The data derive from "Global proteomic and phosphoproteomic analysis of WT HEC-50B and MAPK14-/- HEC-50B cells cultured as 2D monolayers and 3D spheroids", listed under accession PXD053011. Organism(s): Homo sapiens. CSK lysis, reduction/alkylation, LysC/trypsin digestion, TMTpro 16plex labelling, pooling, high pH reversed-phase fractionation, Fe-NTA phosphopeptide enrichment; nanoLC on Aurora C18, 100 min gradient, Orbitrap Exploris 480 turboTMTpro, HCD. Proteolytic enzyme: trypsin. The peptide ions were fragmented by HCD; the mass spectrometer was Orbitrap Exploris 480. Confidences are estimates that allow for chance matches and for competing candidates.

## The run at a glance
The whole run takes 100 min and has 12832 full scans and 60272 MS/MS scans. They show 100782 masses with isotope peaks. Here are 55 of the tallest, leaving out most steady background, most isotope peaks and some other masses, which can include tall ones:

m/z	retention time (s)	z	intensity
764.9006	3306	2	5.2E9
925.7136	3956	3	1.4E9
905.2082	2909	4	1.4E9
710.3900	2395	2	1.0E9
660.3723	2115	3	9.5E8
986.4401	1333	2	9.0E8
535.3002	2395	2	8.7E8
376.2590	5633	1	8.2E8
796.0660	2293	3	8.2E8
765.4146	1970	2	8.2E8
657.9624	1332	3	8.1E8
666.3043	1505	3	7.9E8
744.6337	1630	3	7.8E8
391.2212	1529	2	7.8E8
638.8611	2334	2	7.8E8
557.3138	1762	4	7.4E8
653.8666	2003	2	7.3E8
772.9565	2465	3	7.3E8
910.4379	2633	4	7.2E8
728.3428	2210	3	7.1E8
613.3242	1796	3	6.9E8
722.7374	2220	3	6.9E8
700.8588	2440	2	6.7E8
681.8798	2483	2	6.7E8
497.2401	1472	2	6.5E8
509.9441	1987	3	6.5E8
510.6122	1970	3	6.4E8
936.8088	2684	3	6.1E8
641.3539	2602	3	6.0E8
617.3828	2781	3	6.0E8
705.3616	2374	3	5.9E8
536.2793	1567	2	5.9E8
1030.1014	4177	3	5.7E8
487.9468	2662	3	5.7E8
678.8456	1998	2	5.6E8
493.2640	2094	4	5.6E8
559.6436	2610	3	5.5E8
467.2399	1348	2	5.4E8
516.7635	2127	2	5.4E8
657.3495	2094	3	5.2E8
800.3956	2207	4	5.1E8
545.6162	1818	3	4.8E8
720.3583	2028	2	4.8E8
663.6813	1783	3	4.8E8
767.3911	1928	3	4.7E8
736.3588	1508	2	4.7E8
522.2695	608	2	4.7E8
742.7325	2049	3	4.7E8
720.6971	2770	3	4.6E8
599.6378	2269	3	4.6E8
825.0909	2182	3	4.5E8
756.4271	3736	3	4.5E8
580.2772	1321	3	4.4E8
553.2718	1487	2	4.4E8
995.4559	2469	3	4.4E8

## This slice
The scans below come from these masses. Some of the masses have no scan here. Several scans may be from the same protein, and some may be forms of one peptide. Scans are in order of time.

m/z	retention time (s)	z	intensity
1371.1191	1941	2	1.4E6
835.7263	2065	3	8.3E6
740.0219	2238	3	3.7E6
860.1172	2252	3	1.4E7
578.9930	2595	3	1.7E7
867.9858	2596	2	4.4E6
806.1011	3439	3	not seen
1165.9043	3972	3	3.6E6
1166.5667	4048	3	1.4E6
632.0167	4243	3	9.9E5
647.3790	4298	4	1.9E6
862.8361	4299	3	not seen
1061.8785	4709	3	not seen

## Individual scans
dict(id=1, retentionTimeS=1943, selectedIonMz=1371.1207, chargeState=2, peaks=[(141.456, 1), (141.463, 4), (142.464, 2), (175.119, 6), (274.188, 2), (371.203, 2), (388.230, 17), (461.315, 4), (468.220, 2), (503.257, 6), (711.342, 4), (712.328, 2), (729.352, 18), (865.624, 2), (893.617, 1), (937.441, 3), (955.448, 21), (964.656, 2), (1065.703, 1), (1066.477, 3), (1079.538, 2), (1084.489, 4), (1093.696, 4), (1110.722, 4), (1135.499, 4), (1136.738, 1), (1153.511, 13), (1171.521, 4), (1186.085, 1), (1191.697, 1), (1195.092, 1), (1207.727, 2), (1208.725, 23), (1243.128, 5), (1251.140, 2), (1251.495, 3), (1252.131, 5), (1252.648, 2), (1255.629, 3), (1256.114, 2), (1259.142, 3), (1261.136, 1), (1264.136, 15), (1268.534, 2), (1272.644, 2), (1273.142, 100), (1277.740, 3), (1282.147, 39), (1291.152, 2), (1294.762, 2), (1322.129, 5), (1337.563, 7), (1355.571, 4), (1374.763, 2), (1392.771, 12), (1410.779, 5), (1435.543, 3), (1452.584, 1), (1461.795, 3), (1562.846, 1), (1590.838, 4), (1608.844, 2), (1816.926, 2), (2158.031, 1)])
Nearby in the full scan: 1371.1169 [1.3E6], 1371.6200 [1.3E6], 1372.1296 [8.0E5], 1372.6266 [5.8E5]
First choice: [+304.2071]-RK[+304.2071]AEDS[+79.9663]DS[+79.9663]EPEPEDNVR [0.99]
From: 5'-3' exoribonuclease 2 (XRN2, Q9H0D6)
Annotation:
175.12 y1
274.19 y2
371.20 y3-NH3
388.23 y3
461.32 b1
503.26 y4
711.34 y6-H2O
712.33 y6-NH3
729.35 y6
865.62 a2
893.62 b2
937.44 y8-H2O
955.45 y8
964.66 b3
1065.70 a4
1066.48 y9-H2O
1084.49 y9
1093.70 b4
1153.51 y10-H3PO4
1191.70 b5-NH3
1208.73 b5
1251.50 y10
1268.53 y11-H3PO4
1277.74 b6-H3PO4
1322.13 p-H3PO4^2
1392.77 b7-H3PO4
1435.54 y12-H3PO4

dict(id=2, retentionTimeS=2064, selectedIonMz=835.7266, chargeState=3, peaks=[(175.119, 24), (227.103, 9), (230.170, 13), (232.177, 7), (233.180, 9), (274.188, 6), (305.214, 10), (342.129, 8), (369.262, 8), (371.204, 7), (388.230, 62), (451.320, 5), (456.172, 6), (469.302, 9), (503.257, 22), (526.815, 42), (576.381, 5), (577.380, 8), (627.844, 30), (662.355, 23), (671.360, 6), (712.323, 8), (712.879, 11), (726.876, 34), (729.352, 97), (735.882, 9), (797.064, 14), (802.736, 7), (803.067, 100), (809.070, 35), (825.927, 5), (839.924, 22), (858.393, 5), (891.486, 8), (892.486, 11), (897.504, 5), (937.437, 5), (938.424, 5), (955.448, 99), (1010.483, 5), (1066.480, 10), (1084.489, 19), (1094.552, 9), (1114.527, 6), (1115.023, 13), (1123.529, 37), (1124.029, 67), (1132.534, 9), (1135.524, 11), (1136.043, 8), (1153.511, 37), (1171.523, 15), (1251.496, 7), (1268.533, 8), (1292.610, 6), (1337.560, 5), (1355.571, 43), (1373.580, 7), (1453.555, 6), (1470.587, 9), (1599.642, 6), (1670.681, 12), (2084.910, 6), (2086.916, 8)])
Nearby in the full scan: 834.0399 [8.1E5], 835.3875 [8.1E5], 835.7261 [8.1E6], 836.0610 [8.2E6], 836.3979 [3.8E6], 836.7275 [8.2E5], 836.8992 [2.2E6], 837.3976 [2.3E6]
Relative to scan 1, the neutral mass is about 236.07 Da lighter. The peaks in common include scan 1's y1, y2, y3, y4, y6, y8, y9 and y10.
First choice: [+304.2071]-K[+304.2071]AEDSDS[+79.9663]EPEPEDNVR [0.99]
From: 5'-3' exoribonuclease 2 (XRN2, Q9H0D6)
Annotation:
175.12 y1
227.10 internal EP
274.19 y2
305.21 whole tag
342.13 internal PED
369.26 b1^2
371.20 y3-NH3
388.23 y3
456.17 internal PEDN
469.30 b3^2
503.26 y4
526.82 b4^2
627.84 b6^2
662.36 b7-H3PO4^2
712.32 y6-NH3
726.88 b8-H3PO4^2
729.35 y6
803.07 p-H3PO4^3
839.92 b10-H3PO4^2
858.39 y7
937.44 b11^2
938.42 y8-NH3
955.45 y8
1010.48 b13-H3PO4^2
1066.48 y9-H2O
1084.49 y9
1153.51 y10-H3PO4
1251.50 y10
1268.53 y11-H3PO4
1355.57 y12-H3PO4
1453.56 y12
1470.59 y13-H3PO4
1599.64 y14-H3PO4
1670.68 y15-H3PO4

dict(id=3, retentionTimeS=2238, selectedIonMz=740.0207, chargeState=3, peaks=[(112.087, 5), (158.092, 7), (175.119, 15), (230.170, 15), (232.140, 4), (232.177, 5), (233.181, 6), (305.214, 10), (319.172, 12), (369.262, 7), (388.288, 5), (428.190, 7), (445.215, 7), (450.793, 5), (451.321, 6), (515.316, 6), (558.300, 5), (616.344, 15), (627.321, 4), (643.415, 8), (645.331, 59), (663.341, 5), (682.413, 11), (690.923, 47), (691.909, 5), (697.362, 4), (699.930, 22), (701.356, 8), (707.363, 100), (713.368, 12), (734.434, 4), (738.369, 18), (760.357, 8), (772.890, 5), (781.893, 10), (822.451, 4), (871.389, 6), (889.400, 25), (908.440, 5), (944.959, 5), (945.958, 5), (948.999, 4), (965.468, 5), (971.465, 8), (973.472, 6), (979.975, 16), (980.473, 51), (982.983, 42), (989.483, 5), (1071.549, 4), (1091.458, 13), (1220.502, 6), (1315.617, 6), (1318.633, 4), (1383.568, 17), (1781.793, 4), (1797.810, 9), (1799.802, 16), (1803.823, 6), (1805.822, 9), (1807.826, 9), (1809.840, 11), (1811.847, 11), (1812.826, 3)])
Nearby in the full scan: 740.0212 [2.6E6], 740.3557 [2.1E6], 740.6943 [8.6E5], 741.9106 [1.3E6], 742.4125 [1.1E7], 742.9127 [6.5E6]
First choice: [+304.2071]-K[+304.2071]YESDEDSLGS[+79.9663]SGR [0.95]
From: Eukaryotic elongation factor 2 kinase (EEF2K, O00418)
Annotation:
112.09 immonium R-NH3
158.09 y1-NH3
175.12 y1
232.14 y2
305.21 whole tag
319.17 y3
369.26 b1^2
445.22 y5-H3PO4
450.79 b2^2
515.32 b3^2
558.30 y6-H3PO4
616.34 b5^2
645.33 y7-H3PO4
707.36 p-H3PO4^3
760.36 y8-H3PO4
772.89 b8-H2O^2
781.89 b8^2
889.40 y9-H3PO4
1091.46 y11-H3PO4
1220.50 y12-H3PO4
1383.57 y13-H3PO4

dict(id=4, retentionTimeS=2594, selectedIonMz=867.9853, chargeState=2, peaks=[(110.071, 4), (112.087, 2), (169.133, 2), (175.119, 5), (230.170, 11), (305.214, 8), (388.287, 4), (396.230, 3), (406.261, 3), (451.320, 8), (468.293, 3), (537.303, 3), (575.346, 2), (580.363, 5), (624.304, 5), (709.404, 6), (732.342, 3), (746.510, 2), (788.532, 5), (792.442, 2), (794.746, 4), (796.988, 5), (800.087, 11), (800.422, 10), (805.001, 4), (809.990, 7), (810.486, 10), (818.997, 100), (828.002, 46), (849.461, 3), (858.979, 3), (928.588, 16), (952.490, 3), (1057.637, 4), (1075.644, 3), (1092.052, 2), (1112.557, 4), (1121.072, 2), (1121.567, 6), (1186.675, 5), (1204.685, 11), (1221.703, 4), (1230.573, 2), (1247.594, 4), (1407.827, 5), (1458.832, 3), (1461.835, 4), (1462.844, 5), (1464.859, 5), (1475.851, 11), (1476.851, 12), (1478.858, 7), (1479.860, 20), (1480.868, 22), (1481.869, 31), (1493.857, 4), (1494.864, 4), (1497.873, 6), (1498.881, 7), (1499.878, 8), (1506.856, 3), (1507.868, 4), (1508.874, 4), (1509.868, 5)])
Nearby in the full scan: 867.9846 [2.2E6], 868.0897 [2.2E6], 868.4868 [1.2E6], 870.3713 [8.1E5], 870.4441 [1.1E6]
First choice: [+304.2071]-TILRGT[+79.9663]EEK[+304.2071] [0.99]
From: Eukaryotic elongation factor 2 kinase (EEF2K, O00418)
Annotation:
112.09 immonium R-NH3
305.21 whole tag
406.26 b1
451.32 y1
580.36 y2
709.40 y3
788.53 b4
792.44 y4-H3PO4
819.00 p-H3PO4^2
849.46 y5-H3PO4
858.98 p-H2O^2
928.59 b6-H3PO4
1057.64 b7-H3PO4
1186.68 b8-H3PO4

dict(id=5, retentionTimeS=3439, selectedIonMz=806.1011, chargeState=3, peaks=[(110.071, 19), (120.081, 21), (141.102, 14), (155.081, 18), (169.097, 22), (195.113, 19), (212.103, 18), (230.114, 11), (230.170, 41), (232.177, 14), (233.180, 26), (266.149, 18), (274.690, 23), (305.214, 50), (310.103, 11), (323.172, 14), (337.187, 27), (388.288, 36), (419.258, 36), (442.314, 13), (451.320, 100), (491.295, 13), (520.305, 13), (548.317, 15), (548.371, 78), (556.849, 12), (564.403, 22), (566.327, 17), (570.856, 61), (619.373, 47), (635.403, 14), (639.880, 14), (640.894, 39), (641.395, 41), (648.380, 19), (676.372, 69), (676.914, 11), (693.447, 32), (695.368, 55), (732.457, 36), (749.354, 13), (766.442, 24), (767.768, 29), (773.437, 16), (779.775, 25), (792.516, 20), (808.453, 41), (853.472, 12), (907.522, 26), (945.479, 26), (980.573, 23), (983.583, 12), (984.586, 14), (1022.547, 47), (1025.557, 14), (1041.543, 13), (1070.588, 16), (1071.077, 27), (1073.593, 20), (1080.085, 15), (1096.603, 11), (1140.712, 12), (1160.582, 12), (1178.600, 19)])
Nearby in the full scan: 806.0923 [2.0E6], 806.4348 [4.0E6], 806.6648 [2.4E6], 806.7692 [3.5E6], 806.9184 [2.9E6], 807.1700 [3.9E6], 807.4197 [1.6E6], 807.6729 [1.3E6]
First choice: [+304.2071]-NFELVDSS[+79.9663]PC[+57.0215]K[+304.2071]K[+304.2071] [0.75] / [+304.2071]-NFELVDS[+79.9663]SPC[+57.0215]K[+304.2071]K[+304.2071] [0.25]
These differ only in where the modification sits.
From: Serine/threonine-protein kinase greatwall (MASTL, Q96GX5)
Annotation under the best match:
120.08 immonium F
305.21 whole tag
419.26 b1
442.31 y2^2
451.32 y1
548.32 b2-H2O
566.33 b2
570.86 y4^2
695.37 b3
773.44 p-H3PO4^3
808.45 b4
907.52 b5
1022.55 b6
1140.71 y4
1178.60 b8-H3PO4

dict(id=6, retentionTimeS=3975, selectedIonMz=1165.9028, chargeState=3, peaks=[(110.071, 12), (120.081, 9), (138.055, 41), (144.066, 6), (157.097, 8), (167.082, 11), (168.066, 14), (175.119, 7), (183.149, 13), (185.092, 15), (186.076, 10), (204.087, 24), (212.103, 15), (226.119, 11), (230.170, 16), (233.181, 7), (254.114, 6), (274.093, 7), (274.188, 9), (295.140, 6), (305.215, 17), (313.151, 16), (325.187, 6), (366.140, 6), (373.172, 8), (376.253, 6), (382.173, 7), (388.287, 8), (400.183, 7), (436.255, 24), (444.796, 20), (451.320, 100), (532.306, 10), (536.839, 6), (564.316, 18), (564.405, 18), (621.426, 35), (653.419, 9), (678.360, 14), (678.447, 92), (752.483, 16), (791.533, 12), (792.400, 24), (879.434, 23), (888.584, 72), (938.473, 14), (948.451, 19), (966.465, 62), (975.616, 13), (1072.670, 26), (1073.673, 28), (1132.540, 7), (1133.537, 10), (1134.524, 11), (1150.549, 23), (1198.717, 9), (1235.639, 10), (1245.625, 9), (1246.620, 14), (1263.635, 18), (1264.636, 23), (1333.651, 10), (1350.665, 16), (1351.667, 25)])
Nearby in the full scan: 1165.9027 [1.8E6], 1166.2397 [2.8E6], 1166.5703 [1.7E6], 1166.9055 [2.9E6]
First choice: [+304.2071]-MQNNSSPSISPNTSFTSDGS[+79.9663]PSPLGGIK[+304.2071] [0.80] / [+304.2071]-MQNNSSPSISPNTSFTS[+79.9663]DGSPSPLGGIK[+304.2071] [0.05] / [+304.2071]-MQNNSSPSISPNTS[+79.9663]FTSDGSPSPLGGIK[+304.2071] [0.05]
These differ only in where the modification sits.
From: 5'-3' exoribonuclease 2 (XRN2, Q9H0D6)
Annotation under the best match:
120.08 immonium F
157.10 internal SP-CO
167.08 internal SP-H2O
185.09 internal SP
212.10 internal PN
295.14 internal PNT-H2O
305.22 whole tag
313.15 internal PNT
325.19 internal PLGG
400.18 internal SPNT
436.26 b1
444.80 y6^2
451.32 y1
536.84 y8^2
564.32 b2
564.41 y2
621.43 y3
678.36 b3
678.45 y4
791.53 y5
792.40 b4
879.43 b5
888.58 y6
938.47 a6
948.45 b6-H2O
966.47 b6
975.62 y7
1072.67 y8
1073.67 y8+i
1132.54 b8-H2O
1133.54 b8-H2O+i
1150.55 b8
1198.72 y10-H3PO4
1235.64 a9
1245.63 b9-H2O
1246.62 b9-H2O+i
1263.64 b9
1264.64 b9+i
1333.65 b10-NH3
1350.67 b10
1351.67 b10+i

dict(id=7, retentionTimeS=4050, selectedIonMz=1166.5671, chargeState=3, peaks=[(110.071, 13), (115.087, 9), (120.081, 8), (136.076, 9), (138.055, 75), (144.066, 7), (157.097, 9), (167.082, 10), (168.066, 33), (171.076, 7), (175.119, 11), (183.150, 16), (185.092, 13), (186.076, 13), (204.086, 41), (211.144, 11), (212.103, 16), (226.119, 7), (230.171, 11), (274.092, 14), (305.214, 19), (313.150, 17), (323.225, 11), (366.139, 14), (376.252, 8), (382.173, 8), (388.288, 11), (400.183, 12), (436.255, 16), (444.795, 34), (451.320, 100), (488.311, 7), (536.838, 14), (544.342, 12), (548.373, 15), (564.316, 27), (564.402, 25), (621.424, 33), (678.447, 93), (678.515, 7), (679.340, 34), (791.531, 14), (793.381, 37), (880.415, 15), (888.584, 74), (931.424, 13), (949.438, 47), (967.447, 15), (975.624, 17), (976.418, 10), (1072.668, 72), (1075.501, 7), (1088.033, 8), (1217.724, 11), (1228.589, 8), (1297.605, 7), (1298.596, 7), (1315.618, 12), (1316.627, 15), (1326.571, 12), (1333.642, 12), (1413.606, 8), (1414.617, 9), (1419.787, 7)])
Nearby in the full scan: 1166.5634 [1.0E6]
First choice: [+304.2071]-MQN[+0.9840]NS[+79.9663]SPSISPNTSFTSDGSPSPLGGIK[+304.2071] picked at isotope +1 [0.80] / [+304.2071]-MQNN[+0.9840]S[+79.9663]SPSISPNTSFTSDGSPSPLGGIK[+304.2071] picked at isotope +1 [0.05]
From: 5'-3' exoribonuclease 2 (XRN2, Q9H0D6)
Annotation under the best match:
120.08 immonium F
157.10 internal SP-CO
167.08 internal SP-H2O
183.15 internal PL-CO
185.09 internal SP
211.14 internal PL
212.10 internal PN
305.21 whole tag
313.15 internal PNT
400.18 internal SPNT
436.26 b1
444.80 y6^2
451.32 y1
488.31 y7^2
536.84 y8^2
564.32 b2
564.40 y2
621.42 y3
678.45 y4
679.34 b3
791.53 y5
793.38 b4
888.58 y6
949.44 b6-H3PO4
975.62 y7
1072.67 y8
1326.57 b9-H2O
1333.64 b10-H3PO4
1413.61 b10-H2O
1414.62 b10-H2O+i

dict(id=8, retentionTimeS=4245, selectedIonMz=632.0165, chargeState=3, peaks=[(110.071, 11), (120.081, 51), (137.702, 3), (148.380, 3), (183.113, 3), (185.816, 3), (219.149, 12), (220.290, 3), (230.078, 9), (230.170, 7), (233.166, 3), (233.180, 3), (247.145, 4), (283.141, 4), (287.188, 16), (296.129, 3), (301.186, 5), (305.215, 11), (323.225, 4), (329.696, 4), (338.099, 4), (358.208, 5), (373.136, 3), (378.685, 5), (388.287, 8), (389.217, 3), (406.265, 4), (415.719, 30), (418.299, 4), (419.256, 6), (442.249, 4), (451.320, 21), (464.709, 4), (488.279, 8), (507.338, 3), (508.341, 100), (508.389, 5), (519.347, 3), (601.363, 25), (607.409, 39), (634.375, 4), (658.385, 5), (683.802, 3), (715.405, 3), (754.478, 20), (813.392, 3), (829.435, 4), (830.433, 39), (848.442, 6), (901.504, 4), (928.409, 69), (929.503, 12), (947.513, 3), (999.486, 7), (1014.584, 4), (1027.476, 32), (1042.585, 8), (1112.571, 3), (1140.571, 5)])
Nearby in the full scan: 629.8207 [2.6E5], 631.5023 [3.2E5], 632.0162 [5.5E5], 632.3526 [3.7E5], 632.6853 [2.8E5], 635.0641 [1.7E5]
First choice: [+304.2071]-NS[+79.9663]LGGDVLFVGK[+304.2071] [0.99]
From: 5'-3' exoribonuclease 2 (XRN2, Q9H0D6)
Annotation:
120.08 immonium F
219.15 internal FV-CO
230.08 internal GGD
247.15 internal FV
305.22 whole tag
419.26 b1
451.32 y1
488.28 b2-H3PO4
508.34 y2
601.36 b3-H3PO4
607.41 y3
658.39 b4-H3PO4
715.41 b5-H3PO4
754.48 y4
830.43 b6-H3PO4
928.41 b6
929.50 b7-H3PO4
947.51 p^2
999.49 a7
1027.48 b7
1042.59 b8-H3PO4
1112.57 a8
1140.57 b8

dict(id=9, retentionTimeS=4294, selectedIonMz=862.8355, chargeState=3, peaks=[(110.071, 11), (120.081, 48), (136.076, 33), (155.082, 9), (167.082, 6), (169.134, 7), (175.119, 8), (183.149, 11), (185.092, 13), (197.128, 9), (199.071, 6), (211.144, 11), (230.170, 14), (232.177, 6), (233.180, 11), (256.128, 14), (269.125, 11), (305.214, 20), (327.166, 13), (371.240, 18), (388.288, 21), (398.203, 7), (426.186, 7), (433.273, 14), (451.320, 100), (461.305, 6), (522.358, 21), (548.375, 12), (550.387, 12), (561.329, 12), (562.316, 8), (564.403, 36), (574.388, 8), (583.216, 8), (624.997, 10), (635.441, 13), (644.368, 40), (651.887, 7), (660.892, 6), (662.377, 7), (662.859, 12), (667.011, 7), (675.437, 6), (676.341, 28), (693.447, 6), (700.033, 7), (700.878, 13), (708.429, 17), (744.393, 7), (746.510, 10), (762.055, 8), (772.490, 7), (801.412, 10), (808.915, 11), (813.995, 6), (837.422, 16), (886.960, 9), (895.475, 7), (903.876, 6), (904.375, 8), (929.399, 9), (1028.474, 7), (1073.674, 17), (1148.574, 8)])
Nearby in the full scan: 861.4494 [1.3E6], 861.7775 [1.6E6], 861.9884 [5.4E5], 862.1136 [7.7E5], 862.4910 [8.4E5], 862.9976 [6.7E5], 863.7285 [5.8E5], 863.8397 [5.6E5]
First choice: [+304.2071]-QQT[+79.9663]PEK[+304.2071]LPIPMIAK[+304.2071] [0.99]
From: Serine/threonine-protein kinase greatwall (MASTL, Q96GX5)
Annotation:
305.21 whole tag
433.27 b1
451.32 y1
522.36 y2
561.33 b2
635.44 y3
644.37 b3-H3PO4
651.89 b6-H3PO4^2
675.44 internal EK[+304.2071]L
700.88 b6^2
708.43 b7-H3PO4^2
772.49 internal PEK[+304.2071]L
1073.67 y7

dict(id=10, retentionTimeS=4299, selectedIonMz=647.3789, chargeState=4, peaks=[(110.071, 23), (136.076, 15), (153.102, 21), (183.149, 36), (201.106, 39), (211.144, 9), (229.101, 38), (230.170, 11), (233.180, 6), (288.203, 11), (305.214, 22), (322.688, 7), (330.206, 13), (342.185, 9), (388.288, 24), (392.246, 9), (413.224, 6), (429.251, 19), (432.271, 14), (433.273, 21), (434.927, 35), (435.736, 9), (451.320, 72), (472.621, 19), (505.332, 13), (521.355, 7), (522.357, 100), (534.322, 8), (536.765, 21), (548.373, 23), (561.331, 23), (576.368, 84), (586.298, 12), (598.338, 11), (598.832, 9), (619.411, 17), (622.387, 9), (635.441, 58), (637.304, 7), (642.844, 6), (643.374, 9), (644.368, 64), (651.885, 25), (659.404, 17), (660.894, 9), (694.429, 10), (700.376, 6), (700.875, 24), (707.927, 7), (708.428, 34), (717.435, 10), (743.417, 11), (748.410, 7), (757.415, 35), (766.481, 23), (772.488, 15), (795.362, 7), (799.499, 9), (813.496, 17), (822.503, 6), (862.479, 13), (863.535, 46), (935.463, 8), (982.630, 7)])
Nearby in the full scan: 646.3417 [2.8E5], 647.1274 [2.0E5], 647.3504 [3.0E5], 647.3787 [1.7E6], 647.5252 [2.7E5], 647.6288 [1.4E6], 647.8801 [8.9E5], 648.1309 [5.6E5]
The same neutral mass as scan 9, at another charge and at about the same time. Recurring here: that scan's b1, b2, b6^2, y1, y2 and y3.
First choice: [+304.2071]-QQT[+79.9663]PEK[+304.2071]LPIPMIAK[+304.2071] [0.99]
From: Serine/threonine-protein kinase greatwall (MASTL, Q96GX5)
Annotation:
183.15 internal LP-CO
201.11 internal PM-CO
211.14 internal LP
229.10 internal PM
305.21 whole tag
342.19 internal IPM
413.22 internal PMIA
432.27 y5^2
433.27 b1
451.32 y1
505.33 y2-NH3
522.36 y2
561.33 b2
635.44 y3
644.37 b3-H3PO4
651.89 b6-H3PO4^2
659.40 internal PEK[+304.2071]
700.88 b6^2
708.43 b7-H3PO4^2
748.41 b7-H2O^2
757.42 b7^2
766.48 y4
772.49 internal PEK[+304.2071]L
813.50 b9-H3PO4^2
862.48 b9^2
863.54 y5
982.63 internal PEK[+304.2071]LPI

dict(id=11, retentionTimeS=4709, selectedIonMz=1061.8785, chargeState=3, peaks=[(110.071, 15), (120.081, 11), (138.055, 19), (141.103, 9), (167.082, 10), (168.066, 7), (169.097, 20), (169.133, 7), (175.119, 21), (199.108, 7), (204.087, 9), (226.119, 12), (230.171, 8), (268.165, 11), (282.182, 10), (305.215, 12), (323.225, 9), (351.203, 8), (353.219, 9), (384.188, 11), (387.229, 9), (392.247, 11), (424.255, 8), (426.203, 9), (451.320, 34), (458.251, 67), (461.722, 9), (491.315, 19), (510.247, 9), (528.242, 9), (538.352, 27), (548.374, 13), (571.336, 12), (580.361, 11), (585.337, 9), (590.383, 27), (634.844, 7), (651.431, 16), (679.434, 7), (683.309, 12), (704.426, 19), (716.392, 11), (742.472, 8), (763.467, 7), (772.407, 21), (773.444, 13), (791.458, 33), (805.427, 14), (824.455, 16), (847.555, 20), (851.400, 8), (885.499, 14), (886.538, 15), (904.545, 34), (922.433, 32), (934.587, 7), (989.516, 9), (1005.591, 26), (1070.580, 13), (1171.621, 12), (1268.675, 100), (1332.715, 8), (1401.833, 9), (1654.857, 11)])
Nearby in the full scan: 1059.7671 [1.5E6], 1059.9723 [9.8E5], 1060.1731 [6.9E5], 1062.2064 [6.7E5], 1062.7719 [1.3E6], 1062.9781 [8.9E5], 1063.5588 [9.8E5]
First choice: [+304.2071]-SVVNSITGS[+79.9663]SNVGDTLPTGQLSNIPWR [0.50] / [+304.2071]-SVVNSITGSS[+79.9663]NVGDTLPTGQLSNIPWR [0.35]
These differ only in where the modification sits.
From: AP-3 complex subunit mu-1 (AP3M1, Q9Y2T2)
Annotation under the best match:
175.12 y1
199.11 internal PT
305.22 whole tag
384.19 internal PTGQ
392.25 b1
458.25 y3
491.32 b2
571.34 y4
590.38 b3
634.84 y11^2
704.43 b4
763.47 a5
772.41 y6
773.44 b5-H2O
791.46 b5
885.50 y7
886.54 b6-H2O
904.55 b6
1005.59 b7
1070.58 y9
1171.62 y10
1268.68 y11
1332.72 b11-H3PO4
1654.86 y15

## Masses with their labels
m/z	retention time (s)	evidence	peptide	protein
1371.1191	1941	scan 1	[+304.2071]-RK[+304.2071]AEDS[+79.9663]DS[+79.9663]EPEPEDNVR	XRN2
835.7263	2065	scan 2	[+304.2071]-K[+304.2071]AEDSDS[+79.9663]EPEPEDNVR	XRN2
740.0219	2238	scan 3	[+304.2071]-K[+304.2071]YESDEDSLGS[+79.9663]SGR	EEF2K
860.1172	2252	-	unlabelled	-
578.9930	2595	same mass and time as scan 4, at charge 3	[+304.2071]-TILRGT[+79.9663]EEK[+304.2071]	EEF2K
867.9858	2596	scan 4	[+304.2071]-TILRGT[+79.9663]EEK[+304.2071]	EEF2K
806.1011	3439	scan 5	[+304.2071]-NFELVDSS[+79.9663]PC[+57.0215]K[+304.2071]K[+304.2071] (site uncertain)	MASTL
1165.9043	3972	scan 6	[+304.2071]-MQNNSSPSISPNTSFTSDGS[+79.9663]PSPLGGIK[+304.2071] (site uncertain)	XRN2
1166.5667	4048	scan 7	[+304.2071]-MQN[+0.9840]NS[+79.9663]SPSISPNTSFTSDGSPSPLGGIK[+304.2071] picked at isotope +1 (uncertain)	XRN2
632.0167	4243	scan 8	[+304.2071]-NS[+79.9663]LGGDVLFVGK[+304.2071]	XRN2
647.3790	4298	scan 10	[+304.2071]-QQT[+79.9663]PEK[+304.2071]LPIPMIAK[+304.2071]	MASTL
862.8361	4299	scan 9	[+304.2071]-QQT[+79.9663]PEK[+304.2071]LPIPMIAK[+304.2071]	MASTL
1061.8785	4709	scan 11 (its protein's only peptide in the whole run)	[+304.2071]-SVVNSITGS[+79.9663]SNVGDTLPTGQLSNIPWR (site uncertain)	AP3M1 (rests on one peptide)

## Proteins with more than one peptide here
- Scans 1, 2, 6, 7 and 8: 4 peptides of 5'-3' exoribonuclease 2 (XRN2, Q9H0D6). These scans cover residues 466-510 and 677-688 of its 950 residues.
- Scans 3 and 4: 2 peptides of Eukaryotic elongation factor 2 kinase (EEF2K, O00418). These scans cover residues 348-356 and 467-480 of its 725 residues.
- Scans 5, 9 and 10: 2 peptides of Serine/threonine-protein kinase greatwall (MASTL, Q96GX5). These scans cover residues 446-457 and 517-530 of its 879 residues.